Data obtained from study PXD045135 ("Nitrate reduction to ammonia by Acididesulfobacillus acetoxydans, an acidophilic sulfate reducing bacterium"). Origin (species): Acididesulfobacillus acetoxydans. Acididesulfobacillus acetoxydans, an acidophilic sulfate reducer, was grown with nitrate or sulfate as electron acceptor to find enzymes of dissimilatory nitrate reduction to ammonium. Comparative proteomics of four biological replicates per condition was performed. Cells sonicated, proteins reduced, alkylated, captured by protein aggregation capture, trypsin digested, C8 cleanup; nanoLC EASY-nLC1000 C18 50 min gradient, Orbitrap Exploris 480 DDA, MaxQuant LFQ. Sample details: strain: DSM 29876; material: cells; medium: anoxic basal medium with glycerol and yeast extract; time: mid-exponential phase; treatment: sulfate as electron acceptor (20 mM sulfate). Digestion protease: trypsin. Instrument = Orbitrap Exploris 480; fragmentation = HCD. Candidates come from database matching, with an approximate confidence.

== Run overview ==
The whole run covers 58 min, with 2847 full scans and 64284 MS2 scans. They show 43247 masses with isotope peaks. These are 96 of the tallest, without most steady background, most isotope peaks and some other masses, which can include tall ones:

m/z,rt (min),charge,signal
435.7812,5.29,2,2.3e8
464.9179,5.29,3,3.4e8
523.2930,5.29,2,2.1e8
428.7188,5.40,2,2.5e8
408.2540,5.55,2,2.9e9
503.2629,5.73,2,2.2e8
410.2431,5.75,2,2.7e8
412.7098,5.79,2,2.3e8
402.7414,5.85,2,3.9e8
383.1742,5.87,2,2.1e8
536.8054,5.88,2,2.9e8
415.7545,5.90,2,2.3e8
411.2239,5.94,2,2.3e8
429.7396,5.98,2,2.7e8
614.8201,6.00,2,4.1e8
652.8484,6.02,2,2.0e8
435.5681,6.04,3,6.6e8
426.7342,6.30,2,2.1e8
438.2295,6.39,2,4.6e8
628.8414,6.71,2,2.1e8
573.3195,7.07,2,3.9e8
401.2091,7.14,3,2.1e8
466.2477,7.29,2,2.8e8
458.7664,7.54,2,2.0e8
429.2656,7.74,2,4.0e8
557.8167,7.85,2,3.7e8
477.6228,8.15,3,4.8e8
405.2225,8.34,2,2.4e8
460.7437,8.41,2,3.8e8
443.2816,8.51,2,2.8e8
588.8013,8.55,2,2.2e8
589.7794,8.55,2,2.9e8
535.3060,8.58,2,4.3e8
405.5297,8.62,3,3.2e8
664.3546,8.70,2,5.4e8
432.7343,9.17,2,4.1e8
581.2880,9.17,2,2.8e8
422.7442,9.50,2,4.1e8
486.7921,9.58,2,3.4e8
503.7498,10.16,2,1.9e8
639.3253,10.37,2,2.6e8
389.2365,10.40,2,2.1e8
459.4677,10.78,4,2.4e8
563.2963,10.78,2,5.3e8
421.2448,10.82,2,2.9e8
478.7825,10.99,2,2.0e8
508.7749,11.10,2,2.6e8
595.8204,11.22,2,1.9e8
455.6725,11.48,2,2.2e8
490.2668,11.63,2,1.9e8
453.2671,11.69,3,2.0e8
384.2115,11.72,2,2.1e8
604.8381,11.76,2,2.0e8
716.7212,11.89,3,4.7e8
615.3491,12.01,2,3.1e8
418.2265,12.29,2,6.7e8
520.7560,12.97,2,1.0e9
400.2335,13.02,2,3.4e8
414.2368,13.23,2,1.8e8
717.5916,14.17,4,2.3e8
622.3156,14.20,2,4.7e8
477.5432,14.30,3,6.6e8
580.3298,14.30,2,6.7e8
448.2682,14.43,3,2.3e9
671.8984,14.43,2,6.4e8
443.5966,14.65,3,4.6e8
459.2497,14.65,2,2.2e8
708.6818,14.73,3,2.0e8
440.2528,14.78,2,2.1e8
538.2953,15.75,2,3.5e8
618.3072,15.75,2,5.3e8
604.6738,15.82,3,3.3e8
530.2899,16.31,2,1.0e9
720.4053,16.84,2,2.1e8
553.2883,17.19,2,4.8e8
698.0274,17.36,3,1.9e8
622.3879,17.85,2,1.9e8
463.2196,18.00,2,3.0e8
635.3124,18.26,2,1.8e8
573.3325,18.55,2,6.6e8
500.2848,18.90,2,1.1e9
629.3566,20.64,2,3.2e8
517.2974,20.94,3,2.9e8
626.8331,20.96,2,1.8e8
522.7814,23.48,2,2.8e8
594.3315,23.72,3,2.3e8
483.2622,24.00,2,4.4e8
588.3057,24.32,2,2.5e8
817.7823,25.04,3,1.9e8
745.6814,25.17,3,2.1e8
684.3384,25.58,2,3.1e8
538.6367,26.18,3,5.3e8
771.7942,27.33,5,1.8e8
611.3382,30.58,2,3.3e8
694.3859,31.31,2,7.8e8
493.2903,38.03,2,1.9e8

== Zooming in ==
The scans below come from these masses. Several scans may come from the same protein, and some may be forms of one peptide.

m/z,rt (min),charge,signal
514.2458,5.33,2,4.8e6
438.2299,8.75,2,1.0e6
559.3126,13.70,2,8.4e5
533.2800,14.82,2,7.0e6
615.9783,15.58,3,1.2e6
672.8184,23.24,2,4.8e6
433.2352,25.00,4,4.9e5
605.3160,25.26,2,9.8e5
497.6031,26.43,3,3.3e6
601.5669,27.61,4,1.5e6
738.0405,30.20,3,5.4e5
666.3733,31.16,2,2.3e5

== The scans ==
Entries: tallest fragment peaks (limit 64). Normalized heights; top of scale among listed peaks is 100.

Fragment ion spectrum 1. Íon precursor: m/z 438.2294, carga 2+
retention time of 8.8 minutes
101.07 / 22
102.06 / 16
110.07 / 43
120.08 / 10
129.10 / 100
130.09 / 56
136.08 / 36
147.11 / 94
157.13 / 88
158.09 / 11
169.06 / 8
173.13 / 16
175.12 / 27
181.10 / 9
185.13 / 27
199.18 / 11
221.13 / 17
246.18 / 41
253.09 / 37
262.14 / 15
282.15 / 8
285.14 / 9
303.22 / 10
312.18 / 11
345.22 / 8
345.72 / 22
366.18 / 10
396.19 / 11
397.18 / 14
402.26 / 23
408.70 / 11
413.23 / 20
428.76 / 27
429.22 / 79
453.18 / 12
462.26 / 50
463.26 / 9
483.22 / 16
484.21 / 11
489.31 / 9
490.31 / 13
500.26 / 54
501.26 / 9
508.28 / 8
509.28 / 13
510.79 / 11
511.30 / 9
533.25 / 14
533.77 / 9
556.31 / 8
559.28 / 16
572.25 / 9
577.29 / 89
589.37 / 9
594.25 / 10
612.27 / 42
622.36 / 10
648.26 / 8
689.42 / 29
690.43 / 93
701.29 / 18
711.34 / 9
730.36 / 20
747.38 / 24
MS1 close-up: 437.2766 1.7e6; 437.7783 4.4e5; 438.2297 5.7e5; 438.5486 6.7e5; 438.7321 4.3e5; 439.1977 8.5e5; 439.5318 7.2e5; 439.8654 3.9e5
Interpreted peaks: 147.11: y_1 | 246.18: y_2 | 462.26: y_4 | 577.29: y_5 | 129.10: y_1-H2O | 130.09: y_1-NH3 | 559.28: y_5-H2O | 169.06: b_2-NH3 | 282.15: b_3-NH3 | 396.19: b_4-H2O | 397.18: b_4-NH3 | 483.22: b_5-H2O | 484.21: b_5-NH3 | 612.27: b_6-H2O | 711.34: b_7-H2O | 101.07: a_1 | 158.09: a_2 | 429.22: p-H2O²⁺ | 102.06: E immonium
Likeliest peptide: QGLDSEVK
Match probability: 0.99
Source protein: NADH:ubiquinone reductase (H+-translocating) (DEACI_0615, A0A8S0WF70)
Apparently also in the isolation window: TFHGEELSTHR [z=3] - 175.12: y_1 | 312.18: y_2 | 413.23: y_3 | 500.26: y_4 | 572.25: b_5 | 701.29: b_6

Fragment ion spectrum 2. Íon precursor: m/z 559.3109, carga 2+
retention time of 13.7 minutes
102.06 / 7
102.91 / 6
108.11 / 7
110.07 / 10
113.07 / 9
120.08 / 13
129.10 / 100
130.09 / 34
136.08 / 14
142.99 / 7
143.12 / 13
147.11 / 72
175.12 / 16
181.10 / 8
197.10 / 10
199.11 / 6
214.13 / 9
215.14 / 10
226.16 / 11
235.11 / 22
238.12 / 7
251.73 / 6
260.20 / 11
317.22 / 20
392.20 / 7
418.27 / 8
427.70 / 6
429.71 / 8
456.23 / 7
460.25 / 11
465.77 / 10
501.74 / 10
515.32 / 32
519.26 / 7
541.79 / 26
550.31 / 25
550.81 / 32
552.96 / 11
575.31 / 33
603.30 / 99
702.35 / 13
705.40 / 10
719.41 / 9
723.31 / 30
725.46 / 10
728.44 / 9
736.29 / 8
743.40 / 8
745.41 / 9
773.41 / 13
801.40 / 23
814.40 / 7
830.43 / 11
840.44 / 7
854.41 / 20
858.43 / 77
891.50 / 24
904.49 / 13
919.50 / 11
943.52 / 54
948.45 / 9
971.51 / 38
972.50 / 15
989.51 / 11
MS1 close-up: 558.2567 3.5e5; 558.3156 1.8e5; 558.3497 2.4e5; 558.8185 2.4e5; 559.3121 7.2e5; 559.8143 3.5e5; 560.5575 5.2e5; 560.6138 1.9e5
Interpreted peaks: 147.11: y_1 | 260.20: y_2 | 317.22: y_3 | 418.27: y_4 | 515.32: y_5 | 719.41: y_7 | 904.49: y_10 | 214.13: b_2 | 456.23: b_6 | 603.30: b_7 | 801.40: b_9 | 858.43: b_10 | 429.71: b_10²⁺ | 971.51: b_11 | 129.10: y_1-H2O | 130.09: y_1-NH3 | 773.41: y_8-NH3 | 197.10: b_2-NH3 | 392.20: b_9-H2O²⁺ | 575.31: a_7 | 830.43: a_10 | 943.52: a_11 | 550.31: p-H2O²⁺ | 181.10: internal-PT-H2O | 199.11: internal-PT | 120.08: F immonium | 550.81: p-H2O²⁺ iso1
Likeliest peptide: GRGGAGFPTGLK
Match probability: 0.99
Source protein: NADH:ubiquinone reductase (H+-translocating) (DEACI_0615, A0A8S0WF70)

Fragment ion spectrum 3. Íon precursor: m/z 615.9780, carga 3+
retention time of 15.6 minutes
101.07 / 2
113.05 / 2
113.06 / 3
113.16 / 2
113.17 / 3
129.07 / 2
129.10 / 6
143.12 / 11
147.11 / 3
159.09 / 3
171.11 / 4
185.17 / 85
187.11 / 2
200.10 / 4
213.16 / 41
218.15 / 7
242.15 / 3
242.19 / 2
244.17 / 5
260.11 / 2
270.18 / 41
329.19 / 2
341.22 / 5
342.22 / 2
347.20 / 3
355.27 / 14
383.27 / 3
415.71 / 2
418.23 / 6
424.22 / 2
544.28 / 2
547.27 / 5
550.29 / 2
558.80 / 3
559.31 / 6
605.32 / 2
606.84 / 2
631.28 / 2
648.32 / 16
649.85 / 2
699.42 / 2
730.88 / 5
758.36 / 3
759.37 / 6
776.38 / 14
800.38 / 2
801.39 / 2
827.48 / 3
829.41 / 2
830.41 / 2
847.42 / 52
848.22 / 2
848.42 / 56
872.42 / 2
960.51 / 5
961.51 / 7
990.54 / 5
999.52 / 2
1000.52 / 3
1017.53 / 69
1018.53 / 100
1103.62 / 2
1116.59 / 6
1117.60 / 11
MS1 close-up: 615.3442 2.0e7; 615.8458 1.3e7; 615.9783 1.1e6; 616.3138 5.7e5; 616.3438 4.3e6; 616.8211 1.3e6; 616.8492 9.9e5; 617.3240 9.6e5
Interpreted peaks: 147.11: y_1 | 730.88: y_13²⁺ | 129.07: b_2 | 200.10: b_3 | 129.10: y_1-H2O | 605.32: y_11-NH3²⁺ | 101.07: a_2 | 159.09: W immonium
Likeliest peptide: GAAWYAQYGTEKSKGTK
Match probability: 0.90
Source protein: NADH:ubiquinone reductase (H+-translocating) (DEACI_0615, A0A8S0WF70)
Apparently also in the isolation window: IVGIAQTEAEAK [z=2] - 213.16: b_2 | 218.15: y_2 | 270.18: b_3 | 383.27: b_4 | 418.23: y_4 | 547.27: y_5 | 648.32: y_6 | 847.42: y_8 | 1017.53: y_10 | 1116.59: y_11

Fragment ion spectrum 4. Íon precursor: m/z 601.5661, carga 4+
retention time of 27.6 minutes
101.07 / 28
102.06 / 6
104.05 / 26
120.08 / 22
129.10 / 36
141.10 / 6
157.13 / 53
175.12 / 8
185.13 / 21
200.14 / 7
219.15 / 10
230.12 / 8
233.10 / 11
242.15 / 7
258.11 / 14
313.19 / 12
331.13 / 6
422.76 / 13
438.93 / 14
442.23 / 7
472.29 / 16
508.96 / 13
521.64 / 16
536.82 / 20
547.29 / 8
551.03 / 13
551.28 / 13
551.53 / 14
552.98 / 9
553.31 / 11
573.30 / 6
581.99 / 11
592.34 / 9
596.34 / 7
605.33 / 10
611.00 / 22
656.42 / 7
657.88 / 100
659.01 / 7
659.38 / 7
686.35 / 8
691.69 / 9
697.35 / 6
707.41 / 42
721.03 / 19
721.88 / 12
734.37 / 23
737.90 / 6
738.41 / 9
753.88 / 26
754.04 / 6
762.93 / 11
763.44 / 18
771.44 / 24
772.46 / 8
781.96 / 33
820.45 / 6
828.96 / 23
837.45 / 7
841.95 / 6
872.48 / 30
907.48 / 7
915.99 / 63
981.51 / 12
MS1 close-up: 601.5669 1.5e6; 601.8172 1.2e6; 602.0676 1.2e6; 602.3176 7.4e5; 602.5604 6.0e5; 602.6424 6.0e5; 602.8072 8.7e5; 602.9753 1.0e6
Interpreted peaks: 175.12: y_1 | 422.76: y_8²⁺ | 472.29: y_9²⁺ | 536.82: y_10²⁺ | 657.88: y_12²⁺ | 438.93: y_12³⁺ | 707.41: y_13²⁺ | 771.44: y_14²⁺ | 828.96: y_15²⁺ | 552.98: y_15³⁺ | 872.48: y_16²⁺ | 581.99: y_16³⁺ | 915.99: y_17²⁺ | 611.00: y_17³⁺ | 981.51: y_18²⁺ | 185.13: b_2 | 313.19: b_3 | 442.23: b_4 | 592.34: y_11-H2O²⁺ | 762.93: y_14-NH3²⁺ | 820.45: y_15-NH3²⁺ | 907.48: y_17-NH3²⁺ | 157.13: a_2 | 200.14: internal-KA | 230.12: internal-QE-CO | 242.15: internal-LQ | 258.11: internal-QE | 331.13: internal-SDQ | 101.07: Q immonium | 102.06: E immonium | 104.05: M immonium | 553.31: y_15³⁺ iso1 | 763.44: y_14-NH3²⁺ iso1
Likeliest peptide: ALQEMSSDQVIEEVKASGLRGR
Match probability: 0.99
Source protein: NADH:ubiquinone reductase (H+-translocating) (DEACI_0615, A0A8S0WF70)

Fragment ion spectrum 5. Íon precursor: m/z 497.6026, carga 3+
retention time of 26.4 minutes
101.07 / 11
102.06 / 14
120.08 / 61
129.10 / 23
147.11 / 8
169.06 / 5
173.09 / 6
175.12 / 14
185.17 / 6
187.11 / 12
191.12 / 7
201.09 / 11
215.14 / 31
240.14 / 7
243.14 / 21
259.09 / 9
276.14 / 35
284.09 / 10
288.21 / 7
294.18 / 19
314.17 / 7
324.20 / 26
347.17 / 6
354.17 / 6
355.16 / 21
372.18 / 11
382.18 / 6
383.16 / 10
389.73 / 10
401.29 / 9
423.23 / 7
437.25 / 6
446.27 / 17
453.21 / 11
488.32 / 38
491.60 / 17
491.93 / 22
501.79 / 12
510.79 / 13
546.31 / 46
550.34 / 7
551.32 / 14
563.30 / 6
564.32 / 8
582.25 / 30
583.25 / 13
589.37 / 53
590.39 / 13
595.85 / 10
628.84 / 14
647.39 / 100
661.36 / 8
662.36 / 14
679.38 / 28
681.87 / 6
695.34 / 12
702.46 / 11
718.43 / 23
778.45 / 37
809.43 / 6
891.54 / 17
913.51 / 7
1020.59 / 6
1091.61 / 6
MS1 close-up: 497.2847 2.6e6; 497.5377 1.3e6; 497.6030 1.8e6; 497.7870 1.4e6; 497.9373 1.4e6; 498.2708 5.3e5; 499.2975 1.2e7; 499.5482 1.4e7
Interpreted peaks: 147.11: y_1 | 294.18: y_2 | 423.23: y_3 | 551.32: y_4 | 679.38: y_5 | 778.45: y_6 | 389.73: y_6²⁺ | 891.54: y_7 | 446.27: y_7²⁺ | 1020.59: y_8 | 510.79: y_8²⁺ | 1091.61: y_9 | 546.31: y_9²⁺ | 595.85: y_10²⁺ | 681.87: y_12²⁺ | 129.10: y_1-H2O | 661.36: y_5-H2O | 662.36: y_5-NH3 | 501.79: y_8-H2O²⁺ | 169.06: b_2-NH3 | 284.09: b_3-NH3 | 382.18: b_4-H2O | 383.16: b_4-NH3 | 453.21: b_5-H2O | 582.25: b_6-H2O | 695.34: b_7-H2O | 101.07: a_1 | 491.60: p-H2O³⁺ | 173.09: internal-AE-CO | 201.09: internal-AE | 215.14: internal-EI-CO | 243.14: internal-EI | 314.17: internal-AEI | 102.06: E immonium | 120.08: F immonium | 491.93: p-H2O³⁺ iso1
Likeliest peptide: QGDVAEIVQKEFK
Match probability: 0.99
Source protein: NADH:ubiquinone reductase (H+-translocating) (DEACI_0615, A0A8S0WF70)
Apparently also in the isolation window: AGFAPLYVR [z=2] - 175.12: y_1 | 276.14: b_3 | 347.17: b_4 | 437.25: y_3 | 550.34: y_4 | 647.39: y_5 | 718.43: y_6

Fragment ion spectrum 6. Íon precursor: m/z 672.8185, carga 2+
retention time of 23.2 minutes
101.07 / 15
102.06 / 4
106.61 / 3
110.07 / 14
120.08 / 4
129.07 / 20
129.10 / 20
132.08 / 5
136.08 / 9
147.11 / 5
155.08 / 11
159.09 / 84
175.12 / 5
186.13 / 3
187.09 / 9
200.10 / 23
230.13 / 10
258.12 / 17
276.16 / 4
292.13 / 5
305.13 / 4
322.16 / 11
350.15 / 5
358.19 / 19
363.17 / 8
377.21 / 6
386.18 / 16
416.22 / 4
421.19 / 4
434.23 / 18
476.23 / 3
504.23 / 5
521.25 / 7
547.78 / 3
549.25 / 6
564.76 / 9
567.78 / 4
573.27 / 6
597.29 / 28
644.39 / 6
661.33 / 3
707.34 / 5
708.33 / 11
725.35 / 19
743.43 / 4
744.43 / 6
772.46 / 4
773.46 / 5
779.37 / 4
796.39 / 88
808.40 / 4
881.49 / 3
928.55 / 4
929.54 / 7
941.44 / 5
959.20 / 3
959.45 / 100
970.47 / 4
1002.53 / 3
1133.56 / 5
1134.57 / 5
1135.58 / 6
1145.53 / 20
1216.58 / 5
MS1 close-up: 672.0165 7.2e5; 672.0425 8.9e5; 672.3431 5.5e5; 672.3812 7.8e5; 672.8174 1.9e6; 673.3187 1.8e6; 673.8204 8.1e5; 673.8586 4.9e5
Against scan 3, this peptide measures about 501.29 Da lighter. The peaks in common include that scan's b_2, b_3 and y_1.
Interpreted peaks: 147.11: y_1 | 276.16: y_2 | 377.21: y_3 | 434.23: y_4 | 597.29: y_5 | 725.35: y_6 | 796.39: y_7 | 959.45: y_8 | 1145.53: y_9 | 573.27: y_9²⁺ | 1216.58: y_10 | 129.07: b_2 | 200.10: b_3 | 386.18: b_4 | 549.25: b_5 | 129.10: y_1-H2O | 416.22: y_4-H2O | 707.34: y_6-H2O | 708.33: y_6-NH3 | 779.37: y_7-NH3 | 941.44: y_8-H2O | 564.76: y_9-NH3²⁺ | 101.07: a_2 | 358.19: a_4 | 521.25: a_5 | 292.13: internal-QY | 322.16: internal-WY-CO | 350.15: internal-WY | 363.17: internal-YAQ | 421.19: internal-AWY | 102.06: E immonium | 136.08: Y immonium | 159.09: W immonium
Likeliest peptide: GAAWYAQYGTEK
Match probability: 0.99
Source protein: NADH:ubiquinone reductase (H+-translocating) (DEACI_0615, A0A8S0WF70)

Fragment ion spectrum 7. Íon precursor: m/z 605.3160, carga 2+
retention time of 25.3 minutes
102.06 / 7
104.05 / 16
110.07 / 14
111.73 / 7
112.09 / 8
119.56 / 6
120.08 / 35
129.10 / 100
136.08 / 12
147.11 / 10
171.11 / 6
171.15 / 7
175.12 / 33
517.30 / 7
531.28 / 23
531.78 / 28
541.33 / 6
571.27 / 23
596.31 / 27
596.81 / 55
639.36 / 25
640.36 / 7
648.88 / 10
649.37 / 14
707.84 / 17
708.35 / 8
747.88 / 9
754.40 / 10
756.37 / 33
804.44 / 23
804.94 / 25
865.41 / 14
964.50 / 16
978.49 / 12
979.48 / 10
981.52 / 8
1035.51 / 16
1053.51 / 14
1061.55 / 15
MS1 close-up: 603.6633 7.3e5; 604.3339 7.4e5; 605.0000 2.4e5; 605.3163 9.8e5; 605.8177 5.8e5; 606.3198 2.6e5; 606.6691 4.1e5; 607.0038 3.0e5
Interpreted peaks: 175.12: y_1 | 639.36: y_5 | 754.40: y_6 | 981.52: y_8 | 571.27: b_5 | 865.41: b_7 | 978.49: b_8 | 1035.51: b_9 | 964.50: y_8-NH3 | 1061.55: y_9-NH3 | 531.28: y_9-NH3²⁺ | 596.31: p-H2O²⁺ | 596.81: p-NH3²⁺ | 104.05: M immonium | 112.09: R-NH3 immonium | 120.08: F immonium | 531.78: y_9-NH3²⁺ iso1
Likeliest peptide: MPARDFFLGR
Match probability: 0.99
Source protein: Methionyl-tRNA formyltransferase (fmt, A0A8S0X0T5)

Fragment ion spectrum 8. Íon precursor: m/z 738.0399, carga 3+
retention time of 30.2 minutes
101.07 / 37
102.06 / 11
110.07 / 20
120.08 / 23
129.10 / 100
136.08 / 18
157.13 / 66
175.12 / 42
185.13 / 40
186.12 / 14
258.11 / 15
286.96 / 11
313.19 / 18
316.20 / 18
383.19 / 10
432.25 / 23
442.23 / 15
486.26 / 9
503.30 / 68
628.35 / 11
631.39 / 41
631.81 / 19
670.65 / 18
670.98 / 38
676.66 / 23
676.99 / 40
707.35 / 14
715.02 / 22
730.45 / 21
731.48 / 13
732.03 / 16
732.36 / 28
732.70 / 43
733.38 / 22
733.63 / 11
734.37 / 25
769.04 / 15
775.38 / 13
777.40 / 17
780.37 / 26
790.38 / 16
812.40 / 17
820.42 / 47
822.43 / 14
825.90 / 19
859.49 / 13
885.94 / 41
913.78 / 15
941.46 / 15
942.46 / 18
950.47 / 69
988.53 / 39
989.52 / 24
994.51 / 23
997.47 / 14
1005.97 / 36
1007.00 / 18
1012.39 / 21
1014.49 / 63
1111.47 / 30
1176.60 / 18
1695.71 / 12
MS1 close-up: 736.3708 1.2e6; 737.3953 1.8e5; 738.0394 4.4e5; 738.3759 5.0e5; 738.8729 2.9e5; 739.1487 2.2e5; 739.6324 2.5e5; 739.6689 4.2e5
Compared with scan 4, the neutral mass is about 191.14 Da lighter. Shared peaks include scan 4's b_2, b_3, b_4 and y_1. Moved by the same mass, divided by the ion's charge: scan 4's y_15²⁺ to 733.38 (y_13²⁺ here), y_17²⁺ to 820.42 (y_15²⁺ here), y_18²⁺ to 885.94 (y_16²⁺ here).
Interpreted peaks: 175.12: y_1 | 432.25: y_4 | 503.30: y_5 | 631.39: y_6 | 316.20: y_6²⁺ | 730.45: y_7 | 859.49: y_8 | 988.53: y_9 | 733.38: y_13²⁺ | 820.42: y_15²⁺ | 885.94: y_16²⁺ | 950.47: y_17²⁺ | 1014.49: y_18²⁺ | 676.66: y_18³⁺ | 185.13: b_2 | 313.19: b_3 | 442.23: b_4 | 1012.39: b_9 | 1111.47: b_10 | 486.26: y_5-NH3 | 941.46: y_17-H2O²⁺ | 1005.97: y_18-NH3²⁺ | 157.13: a_2 | 732.03: p-H2O³⁺ | 732.36: p-NH3³⁺ | 258.11: internal-QE | 101.07: Q immonium | 102.06: E immonium | 676.99: y_18³⁺ iso1 | 732.70: p-NH3³⁺ iso1
Likeliest peptide: ALQEMSSDQVIEEVKASGLR + a sodium ion in place of a proton (+21.982 Da) (site open)
Match probability: 0.90
Source protein: NADH:ubiquinone reductase (H+-translocating) (DEACI_0615, A0A8S0WF70)

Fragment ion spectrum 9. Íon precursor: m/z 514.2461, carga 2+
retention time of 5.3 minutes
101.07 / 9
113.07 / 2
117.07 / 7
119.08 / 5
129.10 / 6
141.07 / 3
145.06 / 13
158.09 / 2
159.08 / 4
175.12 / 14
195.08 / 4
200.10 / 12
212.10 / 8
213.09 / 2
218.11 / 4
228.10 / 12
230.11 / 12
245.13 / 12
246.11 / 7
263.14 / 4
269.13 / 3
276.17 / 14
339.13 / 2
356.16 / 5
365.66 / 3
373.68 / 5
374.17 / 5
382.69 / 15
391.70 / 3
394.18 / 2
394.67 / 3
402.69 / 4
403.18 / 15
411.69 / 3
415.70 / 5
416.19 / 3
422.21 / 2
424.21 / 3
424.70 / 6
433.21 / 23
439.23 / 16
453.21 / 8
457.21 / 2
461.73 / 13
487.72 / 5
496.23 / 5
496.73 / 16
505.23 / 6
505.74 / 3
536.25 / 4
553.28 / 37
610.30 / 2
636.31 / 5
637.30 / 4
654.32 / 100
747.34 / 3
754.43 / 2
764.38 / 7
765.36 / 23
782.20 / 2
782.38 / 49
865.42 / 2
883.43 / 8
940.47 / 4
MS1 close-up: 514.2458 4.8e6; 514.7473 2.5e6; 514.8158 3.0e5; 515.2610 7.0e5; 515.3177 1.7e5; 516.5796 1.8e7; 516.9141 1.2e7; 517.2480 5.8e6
Interpreted peaks: 175.12: y_1 | 276.17: y_2 | 439.23: y_3 | 553.28: y_4 | 654.32: y_5 | 782.38: y_6 | 391.70: y_6²⁺ | 883.43: y_7 | 145.06: b_2 | 246.11: b_3 | 158.09: y_1-NH3 | 422.21: y_3-NH3 | 536.25: y_4-NH3 | 636.31: y_5-H2O | 637.30: y_5-NH3 | 764.38: y_6-H2O | 765.36: y_6-NH3 | 382.69: y_6-H2O²⁺ | 865.42: y_7-H2O | 433.21: y_7-H2O²⁺ | 461.73: y_8-H2O²⁺ | 228.10: b_3-H2O | 356.16: b_4-H2O | 457.21: b_5-H2O | 117.07: a_2 | 218.11: a_3 | 141.07: internal-GT-H2O | 159.08: internal-GT | 212.10: internal-TQ-H2O | 230.11: internal-TQ | 101.07: Q immonium
Likeliest peptide: SGTQTNYTR
Match probability: 0.99
Source protein: Methionyl-tRNA formyltransferase (fmt, A0A8S0X0T5)

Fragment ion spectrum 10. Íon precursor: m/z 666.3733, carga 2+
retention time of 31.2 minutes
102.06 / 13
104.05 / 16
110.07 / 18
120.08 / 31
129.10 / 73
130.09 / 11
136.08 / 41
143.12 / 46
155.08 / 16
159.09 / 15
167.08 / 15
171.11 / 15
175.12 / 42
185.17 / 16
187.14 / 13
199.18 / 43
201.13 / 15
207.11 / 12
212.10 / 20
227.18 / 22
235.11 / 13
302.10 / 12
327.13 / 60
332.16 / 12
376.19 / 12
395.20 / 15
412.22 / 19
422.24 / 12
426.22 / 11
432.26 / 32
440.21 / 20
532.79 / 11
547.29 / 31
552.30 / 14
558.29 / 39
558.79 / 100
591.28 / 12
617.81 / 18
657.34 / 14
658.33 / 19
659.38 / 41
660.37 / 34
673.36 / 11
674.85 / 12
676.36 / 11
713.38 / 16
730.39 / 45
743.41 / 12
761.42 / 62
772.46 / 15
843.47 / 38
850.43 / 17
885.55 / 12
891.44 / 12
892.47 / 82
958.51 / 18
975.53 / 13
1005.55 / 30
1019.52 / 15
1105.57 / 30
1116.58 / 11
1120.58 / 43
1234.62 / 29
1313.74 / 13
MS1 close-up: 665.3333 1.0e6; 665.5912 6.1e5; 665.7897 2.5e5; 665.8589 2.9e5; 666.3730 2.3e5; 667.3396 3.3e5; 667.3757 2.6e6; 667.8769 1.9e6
Interpreted peaks: 673.36: y_7 | 730.39: y_8 | 843.47: y_9 | 422.24: y_9²⁺ | 958.51: y_10 | 1105.57: y_11 | 227.18: b_2 | 659.38: b_6 | 129.10: y_1-H2O | 130.09: y_1-NH3 | 199.18: a_2 | 120.08: F immonium
Likeliest peptide: IIFDIGGGIQNGK
Match probability: 0.90
Source protein: NADH:ubiquinone reductase (H+-translocating) (DEACI_0615, A0A8S0WF70)

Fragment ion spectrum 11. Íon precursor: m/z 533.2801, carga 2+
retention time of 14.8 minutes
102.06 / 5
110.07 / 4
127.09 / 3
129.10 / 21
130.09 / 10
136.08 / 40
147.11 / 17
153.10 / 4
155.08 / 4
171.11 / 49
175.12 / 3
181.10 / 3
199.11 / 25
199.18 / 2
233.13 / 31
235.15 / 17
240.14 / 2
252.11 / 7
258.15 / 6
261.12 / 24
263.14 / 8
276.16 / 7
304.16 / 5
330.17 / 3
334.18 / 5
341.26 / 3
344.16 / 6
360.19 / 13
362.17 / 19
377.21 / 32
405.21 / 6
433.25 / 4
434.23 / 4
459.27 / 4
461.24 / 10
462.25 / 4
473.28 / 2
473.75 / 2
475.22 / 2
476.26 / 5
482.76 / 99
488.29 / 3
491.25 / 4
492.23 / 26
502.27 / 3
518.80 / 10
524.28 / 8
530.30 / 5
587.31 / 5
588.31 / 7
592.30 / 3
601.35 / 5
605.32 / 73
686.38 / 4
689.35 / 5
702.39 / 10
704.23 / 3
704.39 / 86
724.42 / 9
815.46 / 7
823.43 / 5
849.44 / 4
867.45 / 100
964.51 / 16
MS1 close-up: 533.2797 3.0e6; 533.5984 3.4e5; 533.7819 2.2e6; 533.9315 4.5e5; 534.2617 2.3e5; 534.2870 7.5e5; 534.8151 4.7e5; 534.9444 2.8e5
Interpreted peaks: 147.11: y_1 | 276.16: y_2 | 377.21: y_3 | 492.23: y_4 | 605.32: y_5 | 704.39: y_6 | 867.45: y_7 | 434.23: y_7²⁺ | 964.51: y_8 | 482.76: y_8²⁺ | 199.11: b_2 | 362.17: b_3 | 461.24: b_4 | 689.35: b_6 | 129.10: y_1-H2O | 130.09: y_1-NH3 | 258.15: y_2-H2O | 587.31: y_5-H2O | 686.38: y_6-H2O | 849.44: y_7-H2O | 473.75: y_8-H2O²⁺ | 181.10: b_2-H2O | 344.16: b_3-H2O | 171.11: a_2 | 334.18: a_3 | 433.25: a_4 | 524.28: p-H2O²⁺ | 233.13: internal-PY-CO | 235.15: internal-YV-CO | 261.12: internal-PY | 263.14: internal-YV | 330.17: internal-IDT | 360.19: internal-PYV | 473.28: internal-PYVI | 491.25: internal-YVID | 588.31: internal-PYVID | 102.06: E immonium | 136.08: Y immonium
Likeliest peptide: TPYVIDTEK
Match probability: 0.99
Source protein: NADH:ubiquinone reductase (H+-translocating) (DEACI_0615, A0A8S0WF70)

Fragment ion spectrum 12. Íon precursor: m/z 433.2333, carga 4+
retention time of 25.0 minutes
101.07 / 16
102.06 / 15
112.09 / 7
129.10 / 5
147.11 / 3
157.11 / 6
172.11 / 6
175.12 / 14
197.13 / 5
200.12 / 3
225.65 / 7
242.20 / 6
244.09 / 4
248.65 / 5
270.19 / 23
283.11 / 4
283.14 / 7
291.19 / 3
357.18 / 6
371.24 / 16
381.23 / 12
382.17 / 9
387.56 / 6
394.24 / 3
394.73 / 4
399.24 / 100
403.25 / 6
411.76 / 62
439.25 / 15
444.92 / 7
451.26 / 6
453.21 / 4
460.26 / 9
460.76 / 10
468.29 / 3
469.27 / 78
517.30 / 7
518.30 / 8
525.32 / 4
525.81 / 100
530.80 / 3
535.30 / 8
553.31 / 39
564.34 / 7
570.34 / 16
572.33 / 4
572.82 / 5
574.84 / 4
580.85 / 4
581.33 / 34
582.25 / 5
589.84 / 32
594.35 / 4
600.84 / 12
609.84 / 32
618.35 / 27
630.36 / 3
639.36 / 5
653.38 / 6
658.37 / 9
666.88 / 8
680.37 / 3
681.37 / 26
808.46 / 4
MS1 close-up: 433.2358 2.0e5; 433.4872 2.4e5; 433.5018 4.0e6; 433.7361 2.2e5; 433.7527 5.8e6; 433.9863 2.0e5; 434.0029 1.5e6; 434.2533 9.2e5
Interpreted peaks: 147.11: y_1 | 680.37: y_5 | 808.46: y_6 | 518.30: y_8²⁺ | 574.84: y_9²⁺ | 630.36: y_10²⁺ | 129.10: y_1-H2O | 460.26: y_7-NH3²⁺ | 283.11: b_3-H2O | 382.17: b_4-H2O | 453.21: b_5-H2O | 101.07: a_1 | 102.06: E immonium | 460.76: y_7-NH3²⁺ iso1
Likeliest peptide: QGDVAE[-18.0106]IVQKEFKEK
Match probability: 0.30
Alternative assignments: QGD[-18.0106]VAEIVQKEFKEK (0.10); anything else (0.60)
These differ only in where the modification sits.
Source protein: NADH:ubiquinone reductase (H+-translocating) (DEACI_0615, A0A8S0WF70), if the peptide is right

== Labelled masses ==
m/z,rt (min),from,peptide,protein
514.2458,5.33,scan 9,SGTQTNYTR,fmt
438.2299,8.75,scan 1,QGLDSEVK,NADH:ubiquinone reductase (H+-translocating) (A0A8S0WF70)
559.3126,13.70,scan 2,GRGGAGFPTGLK,NADH:ubiquinone reductase (H+-translocating) (A0A8S0WF70)
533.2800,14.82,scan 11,TPYVIDTEK,NADH:ubiquinone reductase (H+-translocating) (A0A8S0WF70)
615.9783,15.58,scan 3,GAAWYAQYGTEKSKGTK,NADH:ubiquinone reductase (H+-translocating) (A0A8S0WF70)
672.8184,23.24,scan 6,GAAWYAQYGTEK,NADH:ubiquinone reductase (H+-translocating) (A0A8S0WF70)
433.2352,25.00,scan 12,QGDVAE[-18.0106]IVQKEFKEK (only a guess),"NADH:ubiquinone reductase (H+-translocating) (A0A8S0WF70), if the peptide is right"
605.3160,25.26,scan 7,MPARDFFLGR,fmt
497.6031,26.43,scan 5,QGDVAEIVQKEFK,NADH:ubiquinone reductase (H+-translocating) (A0A8S0WF70)
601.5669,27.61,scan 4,ALQEMSSDQVIEEVKASGLRGR,NADH:ubiquinone reductase (H+-translocating) (A0A8S0WF70)
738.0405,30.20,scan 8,"ALQEMSSDQVIEEVKASGLR and a sodium ion in place of a proton (+21.982 Da), position not fixed by the fragments",NADH:ubiquinone reductase (H+-translocating) (A0A8S0WF70)
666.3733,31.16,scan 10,IIFDIGGGIQNGK,NADH:ubiquinone reductase (H+-translocating) (A0A8S0WF70)

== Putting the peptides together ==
- Scans 1, 2, 3, 4, 5, 6, 8, 10 and 11: 9 peptides of NADH:ubiquinone reductase (H+-translocating) (DEACI_0615, A0A8S0WF70). These scans cover residues 92-99, 129-141, 203-234, 393-409, 434-446 and 627-635 of its 654 residues. Scan 12 may belong here too.
- Scans 7 and 9: 2 peptides of Methionyl-tRNA formyltransferase (fmt, A0A8S0X0T5). These scans cover residues 283-291 and 362-371 of its 381 residues.